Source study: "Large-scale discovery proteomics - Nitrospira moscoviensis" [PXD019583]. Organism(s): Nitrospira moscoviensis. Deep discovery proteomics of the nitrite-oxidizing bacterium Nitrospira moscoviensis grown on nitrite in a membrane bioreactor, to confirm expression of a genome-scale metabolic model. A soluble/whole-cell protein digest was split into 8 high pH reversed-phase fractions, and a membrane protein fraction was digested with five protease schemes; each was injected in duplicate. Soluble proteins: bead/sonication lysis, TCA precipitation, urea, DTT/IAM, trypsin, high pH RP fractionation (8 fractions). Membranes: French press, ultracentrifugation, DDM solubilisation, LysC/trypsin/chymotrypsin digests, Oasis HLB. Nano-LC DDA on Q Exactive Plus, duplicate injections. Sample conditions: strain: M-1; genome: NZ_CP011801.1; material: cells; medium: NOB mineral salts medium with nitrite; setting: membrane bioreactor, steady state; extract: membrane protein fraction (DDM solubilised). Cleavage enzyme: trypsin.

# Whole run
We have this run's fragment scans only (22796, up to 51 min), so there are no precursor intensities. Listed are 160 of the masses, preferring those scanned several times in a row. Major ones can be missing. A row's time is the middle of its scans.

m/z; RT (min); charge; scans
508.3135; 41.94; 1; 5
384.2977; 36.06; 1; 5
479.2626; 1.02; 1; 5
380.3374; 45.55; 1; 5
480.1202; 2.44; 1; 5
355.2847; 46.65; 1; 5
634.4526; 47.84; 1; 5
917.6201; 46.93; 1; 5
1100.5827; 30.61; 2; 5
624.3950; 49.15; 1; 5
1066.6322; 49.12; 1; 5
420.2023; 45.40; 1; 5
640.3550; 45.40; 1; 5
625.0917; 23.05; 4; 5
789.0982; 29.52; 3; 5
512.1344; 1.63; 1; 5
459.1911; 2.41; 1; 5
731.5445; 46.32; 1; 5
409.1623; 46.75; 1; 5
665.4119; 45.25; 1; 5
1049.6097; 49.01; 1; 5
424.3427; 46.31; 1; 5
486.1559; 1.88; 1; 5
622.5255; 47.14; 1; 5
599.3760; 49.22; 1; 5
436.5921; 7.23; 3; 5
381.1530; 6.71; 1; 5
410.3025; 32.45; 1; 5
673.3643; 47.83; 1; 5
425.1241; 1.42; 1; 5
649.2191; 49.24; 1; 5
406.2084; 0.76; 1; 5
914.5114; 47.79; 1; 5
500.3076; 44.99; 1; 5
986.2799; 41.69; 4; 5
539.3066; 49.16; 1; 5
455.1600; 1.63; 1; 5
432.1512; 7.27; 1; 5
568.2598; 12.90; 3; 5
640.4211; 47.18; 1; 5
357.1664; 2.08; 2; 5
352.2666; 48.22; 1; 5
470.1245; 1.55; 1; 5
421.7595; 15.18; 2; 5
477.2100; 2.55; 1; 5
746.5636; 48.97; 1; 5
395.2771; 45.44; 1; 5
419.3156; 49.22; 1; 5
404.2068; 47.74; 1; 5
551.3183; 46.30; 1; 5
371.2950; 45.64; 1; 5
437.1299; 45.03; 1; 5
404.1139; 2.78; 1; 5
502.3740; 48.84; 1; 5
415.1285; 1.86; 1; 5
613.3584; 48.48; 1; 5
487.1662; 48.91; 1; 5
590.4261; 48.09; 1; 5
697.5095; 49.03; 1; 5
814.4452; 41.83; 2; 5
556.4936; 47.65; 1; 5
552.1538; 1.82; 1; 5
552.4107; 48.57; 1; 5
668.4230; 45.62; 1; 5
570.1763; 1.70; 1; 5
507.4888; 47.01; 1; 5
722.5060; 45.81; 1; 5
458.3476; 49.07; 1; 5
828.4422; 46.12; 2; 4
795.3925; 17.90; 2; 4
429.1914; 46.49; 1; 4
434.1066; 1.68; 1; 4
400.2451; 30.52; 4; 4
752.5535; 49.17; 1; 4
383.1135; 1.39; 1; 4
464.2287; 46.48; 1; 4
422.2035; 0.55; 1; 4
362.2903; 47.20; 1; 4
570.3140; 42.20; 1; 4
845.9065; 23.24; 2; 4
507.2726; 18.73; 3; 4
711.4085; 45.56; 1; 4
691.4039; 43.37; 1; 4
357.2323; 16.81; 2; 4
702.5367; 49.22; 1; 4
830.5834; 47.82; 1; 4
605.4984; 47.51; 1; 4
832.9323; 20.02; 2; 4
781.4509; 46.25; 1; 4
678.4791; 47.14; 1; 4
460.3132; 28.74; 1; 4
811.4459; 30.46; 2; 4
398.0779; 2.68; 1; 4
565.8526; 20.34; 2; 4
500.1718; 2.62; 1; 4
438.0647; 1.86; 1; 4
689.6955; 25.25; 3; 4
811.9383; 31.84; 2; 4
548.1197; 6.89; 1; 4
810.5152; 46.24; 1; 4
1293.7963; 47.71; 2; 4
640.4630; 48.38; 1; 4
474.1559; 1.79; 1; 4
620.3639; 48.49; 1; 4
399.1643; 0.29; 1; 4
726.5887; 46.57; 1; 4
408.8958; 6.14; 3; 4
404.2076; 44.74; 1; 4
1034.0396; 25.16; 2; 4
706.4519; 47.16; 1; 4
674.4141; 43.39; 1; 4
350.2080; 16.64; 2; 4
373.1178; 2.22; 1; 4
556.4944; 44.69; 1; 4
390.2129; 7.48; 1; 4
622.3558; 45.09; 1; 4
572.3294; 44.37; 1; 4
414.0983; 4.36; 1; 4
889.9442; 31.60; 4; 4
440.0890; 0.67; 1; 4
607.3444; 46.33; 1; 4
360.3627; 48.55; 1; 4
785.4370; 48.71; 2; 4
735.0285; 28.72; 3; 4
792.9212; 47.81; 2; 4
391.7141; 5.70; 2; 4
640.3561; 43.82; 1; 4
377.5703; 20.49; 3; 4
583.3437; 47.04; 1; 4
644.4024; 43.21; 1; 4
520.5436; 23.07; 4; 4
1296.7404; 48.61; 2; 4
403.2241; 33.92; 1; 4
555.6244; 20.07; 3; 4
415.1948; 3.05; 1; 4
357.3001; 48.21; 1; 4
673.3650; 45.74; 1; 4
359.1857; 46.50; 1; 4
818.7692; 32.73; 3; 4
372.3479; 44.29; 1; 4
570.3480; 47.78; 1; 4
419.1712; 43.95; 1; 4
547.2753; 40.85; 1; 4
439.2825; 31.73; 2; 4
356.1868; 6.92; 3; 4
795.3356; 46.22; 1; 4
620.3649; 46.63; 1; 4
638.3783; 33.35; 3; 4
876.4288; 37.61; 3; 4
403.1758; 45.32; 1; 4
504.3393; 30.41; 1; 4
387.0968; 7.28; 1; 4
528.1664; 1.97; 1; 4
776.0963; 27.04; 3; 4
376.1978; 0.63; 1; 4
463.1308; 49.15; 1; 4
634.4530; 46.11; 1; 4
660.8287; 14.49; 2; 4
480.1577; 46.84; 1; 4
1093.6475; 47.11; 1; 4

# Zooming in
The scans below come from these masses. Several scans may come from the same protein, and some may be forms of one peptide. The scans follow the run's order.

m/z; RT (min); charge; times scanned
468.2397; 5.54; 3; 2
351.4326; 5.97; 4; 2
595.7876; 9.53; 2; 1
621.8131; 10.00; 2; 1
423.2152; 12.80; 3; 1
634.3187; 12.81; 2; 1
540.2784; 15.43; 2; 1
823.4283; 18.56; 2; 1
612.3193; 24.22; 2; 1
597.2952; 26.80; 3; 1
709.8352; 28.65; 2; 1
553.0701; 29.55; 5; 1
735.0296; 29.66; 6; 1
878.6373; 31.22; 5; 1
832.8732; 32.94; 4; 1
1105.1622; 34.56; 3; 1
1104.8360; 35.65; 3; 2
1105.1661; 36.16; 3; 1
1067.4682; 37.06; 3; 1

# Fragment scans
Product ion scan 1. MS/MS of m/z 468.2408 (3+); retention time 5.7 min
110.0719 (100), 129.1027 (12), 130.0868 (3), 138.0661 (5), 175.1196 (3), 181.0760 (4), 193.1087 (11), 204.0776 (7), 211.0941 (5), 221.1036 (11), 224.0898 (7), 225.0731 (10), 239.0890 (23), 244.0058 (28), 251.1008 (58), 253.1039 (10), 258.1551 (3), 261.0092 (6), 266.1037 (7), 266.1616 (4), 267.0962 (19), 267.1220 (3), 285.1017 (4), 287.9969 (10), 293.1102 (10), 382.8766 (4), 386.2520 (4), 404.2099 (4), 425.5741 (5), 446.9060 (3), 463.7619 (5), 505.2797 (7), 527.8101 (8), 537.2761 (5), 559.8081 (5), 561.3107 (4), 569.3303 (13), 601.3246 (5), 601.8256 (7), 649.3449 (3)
Ions assigned: immonium H = 110.0719; y1-H2O = 129.1027; y1-NH3 = 130.0868; b4++ = 221.1036; b2-H2O = 267.0962; b2 = 285.1017; y3-CH4SO = 386.2520; precursor-CH4SO+++ = 446.9060; y9-CH4SO++ = 527.8101; y9++ = 559.8081
Sequences that fit:
* HM[Oxidation]VGNRIEM[Oxidation]RK (prob. 60%)

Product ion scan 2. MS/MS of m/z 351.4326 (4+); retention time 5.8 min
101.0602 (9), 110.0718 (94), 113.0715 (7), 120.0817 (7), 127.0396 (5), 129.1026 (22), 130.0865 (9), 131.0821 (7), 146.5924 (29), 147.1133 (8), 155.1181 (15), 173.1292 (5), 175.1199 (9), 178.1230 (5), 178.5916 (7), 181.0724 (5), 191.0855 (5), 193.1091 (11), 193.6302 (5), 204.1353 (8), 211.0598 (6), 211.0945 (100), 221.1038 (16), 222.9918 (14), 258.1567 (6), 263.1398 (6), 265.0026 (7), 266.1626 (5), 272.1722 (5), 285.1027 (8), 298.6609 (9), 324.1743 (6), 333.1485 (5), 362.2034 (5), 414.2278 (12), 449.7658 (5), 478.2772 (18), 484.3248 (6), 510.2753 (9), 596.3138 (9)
Ions assigned: immonium H = 110.0718; y1-H2O = 129.1026; y1-NH3 = 130.0865; y1 = 147.1133; b4++ = 221.1038; b2 = 285.1027; y8-CH4SO++ = 478.2772; y8++ = 510.2753
Sequences that fit:
* HM[Oxidation]VGNRIEM[Oxidation]RK (prob. 90%)

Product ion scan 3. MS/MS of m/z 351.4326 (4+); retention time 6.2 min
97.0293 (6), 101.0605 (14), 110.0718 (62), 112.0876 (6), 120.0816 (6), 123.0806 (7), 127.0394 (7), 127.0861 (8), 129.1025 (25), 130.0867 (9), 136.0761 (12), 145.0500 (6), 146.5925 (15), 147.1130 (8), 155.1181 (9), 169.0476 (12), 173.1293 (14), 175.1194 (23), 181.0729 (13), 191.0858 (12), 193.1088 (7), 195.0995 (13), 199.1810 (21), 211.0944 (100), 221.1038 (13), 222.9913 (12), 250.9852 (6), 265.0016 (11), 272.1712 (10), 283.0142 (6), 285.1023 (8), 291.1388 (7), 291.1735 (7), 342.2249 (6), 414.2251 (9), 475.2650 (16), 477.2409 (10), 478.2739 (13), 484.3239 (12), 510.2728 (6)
Same precursor as scan 2 and at about the same time. Shared peaks include scan 2's b2, y1 and y8++.
Ions assigned: immonium H = 110.0718; immonium R-NH3 = 112.0876; y1-H2O = 129.1025; y1-NH3 = 130.0867; y1 = 147.1130; b2-CH4SO = 221.1038; b2 = 285.1023; b8++ = 477.2409; y8-CH4SO++ = 478.2739; y8++ = 510.2728
Sequences that fit:
* HM[Oxidation]VGNRIEM[Oxidation]RK (prob. 90%)

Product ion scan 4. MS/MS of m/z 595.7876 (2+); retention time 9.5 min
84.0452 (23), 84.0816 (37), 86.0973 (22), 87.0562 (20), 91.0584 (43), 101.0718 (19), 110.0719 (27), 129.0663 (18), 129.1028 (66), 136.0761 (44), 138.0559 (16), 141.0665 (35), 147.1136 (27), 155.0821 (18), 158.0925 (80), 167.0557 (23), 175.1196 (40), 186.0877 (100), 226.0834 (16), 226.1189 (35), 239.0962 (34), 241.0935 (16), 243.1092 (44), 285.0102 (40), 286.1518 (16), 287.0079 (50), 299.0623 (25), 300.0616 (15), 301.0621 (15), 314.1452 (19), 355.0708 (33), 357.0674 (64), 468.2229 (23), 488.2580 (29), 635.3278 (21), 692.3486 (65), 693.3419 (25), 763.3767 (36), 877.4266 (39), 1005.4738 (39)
Ions assigned: immonium Q-NH3 = 84.0452; a1 = 87.0562; immonium Q = 101.0718; int AG = 129.0663; a2 = 158.0925; y1 = 175.1196; b2 = 186.0877; b3-NH3 = 226.0834; b3 = 243.1092; y2-NH3 = 286.1518; b4 = 314.1452; y4 = 488.2580; y5 = 635.3278; y6 = 692.3486; y7 = 763.3767; y8 = 877.4266
Sequences that fit:
* NAGANAGFGQQR (prob. 99%)

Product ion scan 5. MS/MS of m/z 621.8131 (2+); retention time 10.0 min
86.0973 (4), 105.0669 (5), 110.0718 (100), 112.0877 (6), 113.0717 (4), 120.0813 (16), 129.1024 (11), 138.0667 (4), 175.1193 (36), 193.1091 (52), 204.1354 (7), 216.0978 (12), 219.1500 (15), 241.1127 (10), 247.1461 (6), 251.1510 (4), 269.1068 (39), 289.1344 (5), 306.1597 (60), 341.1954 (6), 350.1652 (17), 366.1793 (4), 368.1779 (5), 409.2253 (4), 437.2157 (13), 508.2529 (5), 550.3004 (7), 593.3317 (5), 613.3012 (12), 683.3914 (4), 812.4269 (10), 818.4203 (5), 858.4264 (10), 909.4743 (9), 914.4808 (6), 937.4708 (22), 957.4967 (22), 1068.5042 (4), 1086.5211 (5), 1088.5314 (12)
Ions assigned: immonium L/I = 86.0973; immonium H = 110.0718; immonium R-NH3 = 112.0877; y1 = 175.1193; a2 = 241.1127; b2 = 269.1068; y2-NH3 = 289.1344; y2 = 306.1597; b3-H2O = 350.1652; b3 = 368.1779; precursor-NH3++ = 613.3012; y6 = 818.4203; y7-NH3 = 858.4264; a8 = 909.4743; b8 = 937.4708; y8-NH3 = 957.4967; b9 = 1068.5042; y9-NH3 = 1088.5314
Sequences that fit:
* HMVGNRIEMR (prob. 99%)

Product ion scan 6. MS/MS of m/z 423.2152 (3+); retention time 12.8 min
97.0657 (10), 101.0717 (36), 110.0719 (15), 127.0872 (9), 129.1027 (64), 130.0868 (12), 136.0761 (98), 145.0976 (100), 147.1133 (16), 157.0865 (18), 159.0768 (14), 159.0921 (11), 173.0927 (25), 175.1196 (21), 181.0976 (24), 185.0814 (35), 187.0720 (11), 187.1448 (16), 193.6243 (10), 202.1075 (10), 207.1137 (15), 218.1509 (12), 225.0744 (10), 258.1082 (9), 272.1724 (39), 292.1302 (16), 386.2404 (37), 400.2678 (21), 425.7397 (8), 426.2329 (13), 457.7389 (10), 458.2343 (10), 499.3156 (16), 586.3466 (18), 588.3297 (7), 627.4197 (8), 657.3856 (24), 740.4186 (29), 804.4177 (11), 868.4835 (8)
Ions assigned: immonium Q = 101.0717; immonium Y = 136.0761; a2 = 145.0976; immonium W = 159.0921; b2 = 173.0927; y1 = 175.1196; y2 = 272.1724; int YQ = 292.1302; y3 = 400.2678; y7-NH3++ = 458.2343; y4 = 586.3466; y5 = 657.3856; y6-CH4SO = 740.4186; y6 = 804.4177; y7-CH4SO = 868.4835
Sequences that fit:
* TAYQM[Oxidation]AWKPR (prob. 99%)

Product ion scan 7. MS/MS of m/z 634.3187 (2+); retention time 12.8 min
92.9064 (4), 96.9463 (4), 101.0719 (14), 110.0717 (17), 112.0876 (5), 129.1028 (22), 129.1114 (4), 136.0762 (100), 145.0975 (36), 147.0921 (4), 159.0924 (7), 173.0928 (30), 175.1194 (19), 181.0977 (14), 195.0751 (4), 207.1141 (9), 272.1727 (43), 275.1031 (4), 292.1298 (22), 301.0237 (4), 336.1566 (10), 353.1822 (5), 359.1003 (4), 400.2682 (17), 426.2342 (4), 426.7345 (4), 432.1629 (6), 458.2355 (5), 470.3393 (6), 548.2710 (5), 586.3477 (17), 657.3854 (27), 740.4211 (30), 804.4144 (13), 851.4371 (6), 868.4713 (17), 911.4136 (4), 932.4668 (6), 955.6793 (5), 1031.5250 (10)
The same neutral mass as scan 6, at another charge and at about the same time. Recurring here: scan 6's b2, y1, y2, y3, y4, y5 and y6.
Ions assigned: immonium Q = 101.0719; immonium R-NH3 = 112.0876; immonium Y = 136.0762; a2 = 145.0975; immonium W = 159.0924; b2 = 173.0928; y1 = 175.1194; y2 = 272.1727; int YQ = 292.1298; b3 = 336.1566; y3 = 400.2682; y7-NH3++ = 458.2355; y8++ = 548.2710; y4 = 586.3477; y5 = 657.3854; y6-CH4SO = 740.4211; y6 = 804.4144; b8-CH4SO = 932.4668
Sequences that fit:
* TAYQM[Oxidation]AWKPR (prob. 99%)

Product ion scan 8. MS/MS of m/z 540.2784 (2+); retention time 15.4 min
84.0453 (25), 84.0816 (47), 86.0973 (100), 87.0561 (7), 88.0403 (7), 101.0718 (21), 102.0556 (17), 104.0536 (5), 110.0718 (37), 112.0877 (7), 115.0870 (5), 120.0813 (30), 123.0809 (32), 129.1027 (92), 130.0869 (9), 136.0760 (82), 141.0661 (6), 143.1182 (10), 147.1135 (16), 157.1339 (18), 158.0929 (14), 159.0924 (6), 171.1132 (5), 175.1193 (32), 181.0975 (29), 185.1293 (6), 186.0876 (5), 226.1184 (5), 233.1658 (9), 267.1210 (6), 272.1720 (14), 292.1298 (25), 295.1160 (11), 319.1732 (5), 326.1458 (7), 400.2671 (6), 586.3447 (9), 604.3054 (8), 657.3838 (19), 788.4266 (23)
Compared with scan 7, the neutral mass is about 188.08 Da lighter. The peaks in common include scan 7's y1, y2, y3, y4 and y5.
Ions assigned: immonium Q-NH3 = 84.0453; immonium K-NH3 = 84.0816; immonium Q = 101.0718; immonium M = 104.0536; immonium R-NH3 = 112.0877; immonium Y = 136.0760; y1-NH3 = 158.0929; immonium W = 159.0924; y1 = 175.1193; y2 = 272.1720; b2 = 292.1298; y3 = 400.2671; y4 = 586.3447; y5 = 657.3838; y6 = 788.4266
Sequences that fit:
* YQMAWKPR (prob. 99%)

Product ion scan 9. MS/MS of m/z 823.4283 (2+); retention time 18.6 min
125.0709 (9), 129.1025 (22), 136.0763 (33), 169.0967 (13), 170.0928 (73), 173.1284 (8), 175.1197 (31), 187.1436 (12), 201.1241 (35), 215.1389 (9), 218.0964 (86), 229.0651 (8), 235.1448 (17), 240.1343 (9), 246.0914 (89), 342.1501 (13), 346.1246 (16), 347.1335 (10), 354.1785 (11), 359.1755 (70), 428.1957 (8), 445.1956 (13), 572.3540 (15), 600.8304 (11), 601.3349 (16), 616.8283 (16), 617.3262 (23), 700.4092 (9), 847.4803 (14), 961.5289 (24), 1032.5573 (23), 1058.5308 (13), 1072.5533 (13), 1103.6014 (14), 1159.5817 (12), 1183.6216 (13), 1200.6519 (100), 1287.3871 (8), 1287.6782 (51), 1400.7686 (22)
Ions assigned: y1-H2O = 129.1025; int PA = 169.0967; int LS-CO = 173.1284; int LS = 201.1241; a2 = 218.0964; b2-NH3 = 229.0651; int PAA = 240.1343; b2 = 246.0914; b3-NH3 = 342.1501; int PAAN = 354.1785; b3 = 359.1755; b4-H2O = 428.1957; y5 = 572.3540; y11++ = 600.8304; y11++ isotope = 601.3349; y6 = 700.4092; y7 = 847.4803; y8 = 961.5289; y9 = 1032.5573; y10 = 1103.6014; y11-NH3 = 1183.6216; y11 = 1200.6519; y12 = 1287.6782; y13 = 1400.7686
Sequences that fit:
* NMLSPAANFQARPTK (prob. 99%)

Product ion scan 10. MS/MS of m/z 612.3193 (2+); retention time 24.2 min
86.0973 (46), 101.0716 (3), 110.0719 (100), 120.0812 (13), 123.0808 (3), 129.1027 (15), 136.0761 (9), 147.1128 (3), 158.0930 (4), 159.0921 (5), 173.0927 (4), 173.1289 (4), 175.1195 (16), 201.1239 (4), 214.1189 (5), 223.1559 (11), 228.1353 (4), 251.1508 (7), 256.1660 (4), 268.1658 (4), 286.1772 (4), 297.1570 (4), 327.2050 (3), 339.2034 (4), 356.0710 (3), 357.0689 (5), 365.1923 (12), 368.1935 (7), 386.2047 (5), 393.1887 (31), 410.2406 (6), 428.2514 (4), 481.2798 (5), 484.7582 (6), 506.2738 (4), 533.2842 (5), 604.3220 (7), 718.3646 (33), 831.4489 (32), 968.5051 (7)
Ions assigned: immonium L/I = 86.0973; immonium H = 110.0719; y1-NH3 = 158.0930; immonium W = 159.0921; int AT = 173.0927; y1 = 175.1195; int LH-CO = 223.1559; a2 = 228.1353; int LH = 251.1508; a3 = 365.1923; b3 = 393.1887; y8++ = 484.7582; b4 = 506.2738; y4 = 533.2842; y5 = 604.3220; y6 = 718.3646; y7 = 831.4489; y8 = 968.5051
Sequences that fit:
* [Formyl]-NLHINAWATR (prob. 80%)

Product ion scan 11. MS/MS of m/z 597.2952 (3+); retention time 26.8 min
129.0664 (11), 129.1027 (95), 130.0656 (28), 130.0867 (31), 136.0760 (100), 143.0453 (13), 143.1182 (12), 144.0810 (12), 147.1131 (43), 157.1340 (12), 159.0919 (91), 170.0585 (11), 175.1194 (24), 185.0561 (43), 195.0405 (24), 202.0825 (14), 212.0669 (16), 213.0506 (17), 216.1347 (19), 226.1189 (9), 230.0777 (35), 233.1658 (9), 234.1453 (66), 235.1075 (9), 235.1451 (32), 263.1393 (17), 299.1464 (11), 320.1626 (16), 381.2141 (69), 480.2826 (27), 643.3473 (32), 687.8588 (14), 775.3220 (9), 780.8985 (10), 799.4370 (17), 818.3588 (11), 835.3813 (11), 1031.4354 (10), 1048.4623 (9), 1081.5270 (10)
Ions assigned: int GA = 129.0664; y1-H2O = 129.1027; y1-NH3 = 130.0867; immonium Y = 136.0760; y1 = 147.1131; immonium W = 159.0919; a2 = 202.0825; b2-H2O = 212.0669; b2-NH3 = 213.0506; y2-H2O = 216.1347; b2 = 230.0777; y2 = 234.1453; int FS = 235.1075; int VY-CO = 235.1451; int VY = 263.1393; int GVY = 320.1626; y3 = 381.2141; y4 = 480.2826; y5 = 643.3473; y12++ = 687.8588; b6-NH3 = 775.3220; y13++ = 780.8985; y7 = 799.4370; b9-NH3 = 1031.4354; b9 = 1048.4623
Sequences that fit:
* DNWYRGAQGVYVFSK (prob. 99%)

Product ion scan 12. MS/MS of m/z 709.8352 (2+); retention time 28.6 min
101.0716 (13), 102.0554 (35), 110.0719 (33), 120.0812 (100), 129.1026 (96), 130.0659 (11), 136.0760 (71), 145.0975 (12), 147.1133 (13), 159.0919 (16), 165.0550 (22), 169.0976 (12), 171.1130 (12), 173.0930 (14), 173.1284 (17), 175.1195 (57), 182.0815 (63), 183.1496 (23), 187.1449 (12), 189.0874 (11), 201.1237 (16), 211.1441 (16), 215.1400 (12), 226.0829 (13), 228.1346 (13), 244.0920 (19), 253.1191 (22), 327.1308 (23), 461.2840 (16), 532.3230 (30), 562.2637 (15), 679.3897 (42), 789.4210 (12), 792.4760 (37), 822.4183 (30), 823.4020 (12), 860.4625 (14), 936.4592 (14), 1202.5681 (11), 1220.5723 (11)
Ions assigned: immonium E = 102.0554; immonium F = 120.0812; immonium Y = 136.0760; b2-NH3 = 169.0976; y1 = 182.0815; y2 = 253.1191; b5 = 562.2637; b7 = 822.4183; b8 = 936.4592; b11-NH3 = 1220.5723
Sequences that fit:
* KGNFDFINETAY (prob. 90%)

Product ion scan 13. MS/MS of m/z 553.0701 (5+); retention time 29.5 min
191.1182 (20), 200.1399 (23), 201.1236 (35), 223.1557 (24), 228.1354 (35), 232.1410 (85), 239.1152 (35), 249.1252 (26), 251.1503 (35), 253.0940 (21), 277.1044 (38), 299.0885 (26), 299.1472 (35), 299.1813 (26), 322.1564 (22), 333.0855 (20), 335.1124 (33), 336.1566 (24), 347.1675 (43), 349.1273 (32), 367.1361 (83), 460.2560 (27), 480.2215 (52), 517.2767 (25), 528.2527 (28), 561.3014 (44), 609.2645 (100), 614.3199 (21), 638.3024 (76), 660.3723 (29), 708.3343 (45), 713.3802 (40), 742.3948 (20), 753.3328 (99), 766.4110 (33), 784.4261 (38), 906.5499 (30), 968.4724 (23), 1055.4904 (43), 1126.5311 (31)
Ions assigned: int LN-CO = 200.1399; int HI-CO = 223.1557; int LN = 228.1354; int TH = 239.1152; int HI = 251.1503; int DH = 253.0940; b3-H2O = 349.1273; b3 = 367.1361; b4 = 480.2215; y8++ = 528.2527; b5 = 609.2645; y4 = 638.3024; b6 = 708.3343; y5 = 753.3328; y7 = 968.4724; y8 = 1055.4904; y9 = 1126.5311
Sequences that fit:
* NDHIEVWYTHLNLASSKDNWYR (prob. 90%)

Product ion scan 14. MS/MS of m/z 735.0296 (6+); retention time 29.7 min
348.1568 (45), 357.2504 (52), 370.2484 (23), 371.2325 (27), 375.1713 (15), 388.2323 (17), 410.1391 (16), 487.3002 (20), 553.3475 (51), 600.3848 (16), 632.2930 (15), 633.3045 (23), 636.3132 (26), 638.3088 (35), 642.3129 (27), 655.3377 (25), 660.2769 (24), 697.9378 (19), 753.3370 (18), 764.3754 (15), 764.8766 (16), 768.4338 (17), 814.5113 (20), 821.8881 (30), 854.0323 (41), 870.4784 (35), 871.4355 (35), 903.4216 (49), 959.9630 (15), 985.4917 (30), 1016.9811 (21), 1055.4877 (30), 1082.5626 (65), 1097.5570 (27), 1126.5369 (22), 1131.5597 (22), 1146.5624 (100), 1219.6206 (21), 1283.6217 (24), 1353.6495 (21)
Ions assigned: b3 = 375.1713; y4 = 638.3088; y5 = 753.3370; y8 = 1055.4877; y9 = 1126.5369; y11 = 1353.6495
Sequences that fit:
* NM[Oxidation]LSPAANFQARPTKNDHIEVWYTHLNLASSKDNWYR isolated at M+1 (prob. 20%)
* NM[Oxidation]LSPAANFQARPTKN[Deamidated]DHIEVWYTHLNLASSKDNWYR (prob. 15%)
* NM[Oxidation]LSPAAN[Deamidated]FQARPTKNDHIEVWYTHLNLASSKDNWYR (prob. 15%)
A deamidated peptide is hard to tell from a heavier isotope of the unmodified one.

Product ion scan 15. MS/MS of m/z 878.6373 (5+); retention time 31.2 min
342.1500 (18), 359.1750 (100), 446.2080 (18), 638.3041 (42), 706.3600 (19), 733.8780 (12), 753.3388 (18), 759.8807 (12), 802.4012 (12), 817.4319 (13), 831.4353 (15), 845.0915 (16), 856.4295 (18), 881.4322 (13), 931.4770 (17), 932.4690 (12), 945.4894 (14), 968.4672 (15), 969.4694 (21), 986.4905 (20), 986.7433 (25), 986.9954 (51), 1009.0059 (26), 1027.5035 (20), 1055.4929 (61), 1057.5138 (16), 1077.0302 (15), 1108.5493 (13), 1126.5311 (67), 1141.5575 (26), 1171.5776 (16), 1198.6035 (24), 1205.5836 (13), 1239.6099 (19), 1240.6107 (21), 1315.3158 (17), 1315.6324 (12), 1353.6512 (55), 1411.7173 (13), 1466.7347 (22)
Ions assigned: b3-NH3 = 342.1500; b3 = 359.1750; b4 = 446.2080; y4 = 638.3041; y12++ = 733.8780; y5 = 753.3388; y13++ = 802.4012; y6 = 881.4322; y7 = 968.4672; y7 isotope = 969.4694; y16++ = 1027.5035; y8 = 1055.4929; y17++ = 1077.0302; y9 = 1126.5311; y18++ = 1141.5575; y10 = 1239.6099; y10 isotope = 1240.6107; y21-NH3++ = 1315.6324; y11 = 1353.6512; y12 = 1466.7347
Sequences that fit:
* NMLSPAANFQARPTKNDHIEVWYTHLNLASSKDNWYR isolated at M+1 (prob. 75%)
* NMLSPAANFQARPTKN[Deamidated]DHIEVWYTHLNLASSKDNWYR (prob. 5%)
* NMLSPAAN[Deamidated]FQARPTKNDHIEVWYTHLNLASSKDNWYR (prob. 5%)
A deamidated peptide is hard to tell from a heavier isotope of the unmodified one.

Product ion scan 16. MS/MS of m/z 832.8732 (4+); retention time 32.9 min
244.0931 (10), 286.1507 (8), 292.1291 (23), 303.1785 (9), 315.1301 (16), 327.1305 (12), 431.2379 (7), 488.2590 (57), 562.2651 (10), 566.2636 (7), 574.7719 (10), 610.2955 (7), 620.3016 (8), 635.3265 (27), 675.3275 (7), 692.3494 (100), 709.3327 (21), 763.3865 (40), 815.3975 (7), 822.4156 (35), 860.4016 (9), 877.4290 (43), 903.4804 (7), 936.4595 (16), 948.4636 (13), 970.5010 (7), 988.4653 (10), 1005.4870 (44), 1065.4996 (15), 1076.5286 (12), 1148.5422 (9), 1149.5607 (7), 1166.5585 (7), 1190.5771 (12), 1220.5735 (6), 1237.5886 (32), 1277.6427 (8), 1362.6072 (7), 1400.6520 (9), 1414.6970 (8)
Relative to scan 12, this peptide measures about 1909.81 Da heavier. The peaks in common include scan 12's b5, b7 and b8.
Ions assigned: int NE = 244.0931; y2-NH3 = 286.1507; int YQ = 292.1291; y2 = 303.1785; y3 = 431.2379; y4 = 488.2590; b5 = 562.2651; b10-H2O++ = 574.7719; b11-H2O++ = 610.2955; y5 = 635.3265; y6-NH3 = 675.3275; y6 = 692.3494; b6 = 709.3327; y7 = 763.3865; b7 = 822.4156; y8-NH3 = 860.4016; y8 = 877.4290; b8 = 936.4595; y9 = 948.4636; y10-NH3 = 988.4653; y10 = 1005.4870; b9 = 1065.4996; y11 = 1076.5286; b10-H2O = 1148.5422; b10 = 1166.5585; y12 = 1190.5771; b11-NH3 = 1220.5735; b11 = 1237.5886; y14 = 1362.6072; b12 = 1400.6520
Sequences that fit:
* KGNFDFINETAYQFGSM[Oxidation]GDNAGANAGFGQQR (prob. 99%)
Another precursor seems to contribute: NAELEAQLAAAHSEASGLLTASGER [z=3] - b3 = 315.1301; y6 = 620.3016; y13 = 1277.6427; y14 = 1414.6970

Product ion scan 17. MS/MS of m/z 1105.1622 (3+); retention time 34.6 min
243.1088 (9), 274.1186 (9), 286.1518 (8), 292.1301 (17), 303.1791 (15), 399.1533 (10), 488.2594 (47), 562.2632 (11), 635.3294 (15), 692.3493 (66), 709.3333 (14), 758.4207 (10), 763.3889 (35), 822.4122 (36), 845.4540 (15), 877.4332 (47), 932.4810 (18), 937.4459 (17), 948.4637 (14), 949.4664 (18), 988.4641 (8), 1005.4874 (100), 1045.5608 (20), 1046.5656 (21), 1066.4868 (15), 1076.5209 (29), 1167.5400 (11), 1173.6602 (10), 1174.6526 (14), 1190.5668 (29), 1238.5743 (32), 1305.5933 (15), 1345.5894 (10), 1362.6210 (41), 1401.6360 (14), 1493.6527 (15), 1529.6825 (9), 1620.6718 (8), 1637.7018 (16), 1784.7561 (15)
Compared with scan 16, the neutral mass is about 15.00 Da lighter. Recurring here: that scan's y6, y7, y8, y9, y10, y11, y12 and y14.
Ions assigned: int NAG = 243.1088; y2-NH3 = 286.1518; int YQ = 292.1301; y2 = 303.1791; y4 = 488.2594; b5 = 562.2632; y5 = 635.3294; y6 = 692.3493; b6 = 709.3333; y7 = 763.3889; b7 = 822.4122; y8 = 877.4332; b8 = 937.4459; y9 = 948.4637; y10-NH3 = 988.4641; y10 = 1005.4874; b9 = 1066.4868; y11 = 1076.5209; b10 = 1167.5400; y12 = 1190.5668; b11 = 1238.5743; y13 = 1305.5933; y14-NH3 = 1345.5894; y14 = 1362.6210; b12 = 1401.6360; y15 = 1493.6527; b13 = 1529.6825; y17-NH3 = 1620.6718; y17 = 1637.7018; y18 = 1784.7561
Sequences that fit:
* KGNFDFIN[Deamidated]ETAYQFGSMGDNAGANAGFGQQR (prob. 98%)

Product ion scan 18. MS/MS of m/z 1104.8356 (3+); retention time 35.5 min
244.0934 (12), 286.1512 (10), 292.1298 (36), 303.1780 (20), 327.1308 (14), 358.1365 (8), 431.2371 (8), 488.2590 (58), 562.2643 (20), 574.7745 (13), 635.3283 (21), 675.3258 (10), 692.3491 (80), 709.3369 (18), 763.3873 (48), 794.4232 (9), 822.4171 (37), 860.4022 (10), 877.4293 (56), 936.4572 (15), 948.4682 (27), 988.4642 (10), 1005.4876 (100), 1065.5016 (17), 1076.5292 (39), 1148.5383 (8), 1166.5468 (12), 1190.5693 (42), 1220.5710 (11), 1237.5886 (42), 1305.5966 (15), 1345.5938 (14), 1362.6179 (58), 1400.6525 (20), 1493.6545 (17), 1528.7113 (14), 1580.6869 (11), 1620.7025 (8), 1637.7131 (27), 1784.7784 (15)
Compared with scan 17, the neutral mass is about 0.98 Da lighter. The peaks in common include scan 17's y10, y11, y12, y13, y14, y15, y17 and y18. Moved by the same mass: scan 17's b8 to 936.4572, b9 to 1065.5016, b10 to 1166.5468, b11 to 1237.5886, b12 to 1400.6525.
Ions assigned: int NE = 244.0934; y2-NH3 = 286.1512; int YQ = 292.1298; y2 = 303.1780; int GDNA = 358.1365; y3 = 431.2371; y4 = 488.2590; b5 = 562.2643; b10-H2O++ = 574.7745; y5 = 635.3283; y6-NH3 = 675.3258; y6 = 692.3491; b6 = 709.3369; y7 = 763.3873; a7 = 794.4232; b7 = 822.4171; y8-NH3 = 860.4022; y8 = 877.4293; b8 = 936.4572; y9 = 948.4682; y10-NH3 = 988.4642; y10 = 1005.4876; b9 = 1065.5016; y11 = 1076.5292; b10-H2O = 1148.5383; b10 = 1166.5468; y12 = 1190.5693; b11-NH3 = 1220.5710; b11 = 1237.5886; y13 = 1305.5966; y14-NH3 = 1345.5938; y14 = 1362.6179; b12 = 1400.6525; y15 = 1493.6545; b13 = 1528.7113; y16 = 1580.6869; y17 = 1637.7131; y18 = 1784.7784
Sequences that fit:
* KGNFDFINETAYQFGSMGDNAGANAGFGQQR (prob. 99%)

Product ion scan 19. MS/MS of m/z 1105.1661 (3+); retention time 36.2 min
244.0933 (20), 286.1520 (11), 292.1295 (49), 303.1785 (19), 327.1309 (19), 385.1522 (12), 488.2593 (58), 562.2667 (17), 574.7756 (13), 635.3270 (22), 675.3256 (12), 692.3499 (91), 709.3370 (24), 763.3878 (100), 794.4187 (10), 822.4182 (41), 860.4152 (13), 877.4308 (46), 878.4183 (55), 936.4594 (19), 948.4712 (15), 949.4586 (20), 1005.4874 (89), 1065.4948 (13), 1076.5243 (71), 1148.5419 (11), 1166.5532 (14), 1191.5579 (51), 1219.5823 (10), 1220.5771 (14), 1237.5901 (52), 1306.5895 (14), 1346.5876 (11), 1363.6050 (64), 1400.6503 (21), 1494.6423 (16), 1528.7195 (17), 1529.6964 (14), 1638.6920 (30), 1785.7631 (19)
Same precursor as scan 17, but 2 min later. A modification may sit on another residue here, which would move the fragments between the two sites. The peaks in common include that scan's y4, y5, y6, y7, y8, y9, y10 and y11.
Ions assigned: int NE = 244.0933; y2-NH3 = 286.1520; int YQ = 292.1295; y2 = 303.1785; y4 = 488.2593; b5 = 562.2667; b10-H2O++ = 574.7756; y5 = 635.3270; y6-NH3 = 675.3256; y6 = 692.3499; b6 = 709.3370; y7 = 763.3878; a7 = 794.4187; b7 = 822.4182; y8-NH3 = 860.4152; y8 = 877.4308; b8 = 936.4594; y9 = 948.4712; y10 = 1005.4874; b9 = 1065.4948; y11 = 1076.5243; b10-H2O = 1148.5419; b10 = 1166.5532; y12 = 1191.5579; b11-H2O = 1219.5823; b11-NH3 = 1220.5771; b11 = 1237.5901; y13 = 1306.5895; y14-NH3 = 1346.5876; y14 = 1363.6050; b12 = 1400.6503; y15 = 1494.6423; b13 = 1528.7195; y17 = 1638.6920; y18 = 1785.7631
Sequences that fit:
* KGNFDFINETAYQFGSMGDN[Deamidated]AGANAGFGQQR (prob. 99%)

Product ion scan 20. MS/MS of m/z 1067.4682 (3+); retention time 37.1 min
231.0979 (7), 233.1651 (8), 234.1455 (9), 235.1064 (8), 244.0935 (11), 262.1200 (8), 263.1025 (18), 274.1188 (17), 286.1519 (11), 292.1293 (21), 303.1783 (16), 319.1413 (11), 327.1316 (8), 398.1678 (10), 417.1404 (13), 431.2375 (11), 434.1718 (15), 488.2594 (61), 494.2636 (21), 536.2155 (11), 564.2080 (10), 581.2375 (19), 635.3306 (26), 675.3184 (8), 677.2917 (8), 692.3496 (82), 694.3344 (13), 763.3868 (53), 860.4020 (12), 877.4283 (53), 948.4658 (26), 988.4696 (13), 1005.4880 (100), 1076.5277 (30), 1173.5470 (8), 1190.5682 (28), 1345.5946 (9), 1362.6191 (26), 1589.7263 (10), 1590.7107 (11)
Compared with scan 16, this peptide measures about 128.08 Da lighter. Recurring here: scan 16's y6, y7, y8, y9, y10, y11, y12 and y14. Shifted by that mass: that scan's b6 to 581.2375 (b5 here).
Ions assigned: int ET = 231.0979; int AY = 235.1064; int NE = 244.0935; int NF = 262.1200; int FD = 263.1025; y2-NH3 = 286.1519; int YQ = 292.1293; y2 = 303.1783; b3 = 319.1413; b4-NH3 = 417.1404; y3 = 431.2375; b4 = 434.1718; y4 = 488.2594; b5-NH3 = 564.2080; b5 = 581.2375; y5 = 635.3306; y6-NH3 = 675.3184; b6-NH3 = 677.2917; y6 = 692.3496; y7 = 763.3868; y8-NH3 = 860.4020; y8 = 877.4283; y9 = 948.4658; y10-NH3 = 988.4696; y10 = 1005.4880; y11 = 1076.5277; y12-NH3 = 1173.5470; y12 = 1190.5682; y14-NH3 = 1345.5946; y14 = 1362.6191
Sequences that fit:
* GNFDFINETAYQFGSM[Oxidation]GDNAGANAGFGQQR (prob. 99%)

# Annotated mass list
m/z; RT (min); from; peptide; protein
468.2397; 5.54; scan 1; HM[Oxidation]VGNRIEM[Oxidation]RK (uncertain); Alginate export domain-containing protein (A0A0K2GIM6), if the peptide is right
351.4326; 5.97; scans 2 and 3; HM[Oxidation]VGNRIEM[Oxidation]RK; Alginate export domain-containing protein (A0A0K2GIM6)
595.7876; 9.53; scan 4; NAGANAGFGQQR; Alginate export domain-containing protein (A0A0K2GIM6)
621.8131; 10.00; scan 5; HMVGNRIEMR; Alginate export domain-containing protein (A0A0K2GIM6)
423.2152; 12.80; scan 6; TAYQM[Oxidation]AWKPR; Alginate export domain-containing protein (A0A0K2GIM6)
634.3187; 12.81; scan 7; TAYQM[Oxidation]AWKPR; Alginate export domain-containing protein (A0A0K2GIM6)
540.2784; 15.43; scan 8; YQMAWKPR; Alginate export domain-containing protein (A0A0K2GIM6)
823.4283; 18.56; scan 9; NMLSPAANFQARPTK; Alginate export domain-containing protein (A0A0K2GIM6)
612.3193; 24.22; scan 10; [Formyl]-NLHINAWATR (uncertain); Alginate export domain-containing protein (A0A0K2GIM6), if the peptide is right
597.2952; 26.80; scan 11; DNWYRGAQGVYVFSK; Alginate export domain-containing protein (A0A0K2GIM6)
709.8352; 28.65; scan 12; KGNFDFINETAY; Alginate export domain-containing protein (A0A0K2GIM6)
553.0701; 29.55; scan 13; NDHIEVWYTHLNLASSKDNWYR; Alginate export domain-containing protein (A0A0K2GIM6)
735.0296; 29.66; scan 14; NM[Oxidation]LSPAANFQARPTKNDHIEVWYTHLNLASSKDNWYR isolated at M+1 (only a guess); Alginate export domain-containing protein (A0A0K2GIM6), if the peptide is right
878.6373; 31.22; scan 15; NMLSPAANFQARPTKNDHIEVWYTHLNLASSKDNWYR isolated at M+1 (uncertain); Alginate export domain-containing protein (A0A0K2GIM6)
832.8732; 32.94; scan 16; KGNFDFINETAYQFGSM[Oxidation]GDNAGANAGFGQQR; Alginate export domain-containing protein (A0A0K2GIM6)
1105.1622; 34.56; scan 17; KGNFDFIN[Deamidated]ETAYQFGSMGDNAGANAGFGQQR; Alginate export domain-containing protein (A0A0K2GIM6)
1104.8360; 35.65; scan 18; KGNFDFINETAYQFGSMGDNAGANAGFGQQR; Alginate export domain-containing protein (A0A0K2GIM6)
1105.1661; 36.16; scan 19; KGNFDFINETAYQFGSMGDN[Deamidated]AGANAGFGQQR; Alginate export domain-containing protein (A0A0K2GIM6)
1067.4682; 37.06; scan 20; GNFDFINETAYQFGSM[Oxidation]GDNAGANAGFGQQR; Alginate export domain-containing protein (A0A0K2GIM6)

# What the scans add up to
- Scans 2, 3, 4, 5, 6, 7, 8, 9, 11, 12, 13, 15, 16, 17, 18, 19 and 20: 12 peptides of Alginate export domain-containing protein (NITMOv2_4425, A0A0K2GIM6). These scans cover residues 344-384, 400-409 and 461-507 of its 568 residues. Scans 1, 10 and 14 may belong here too.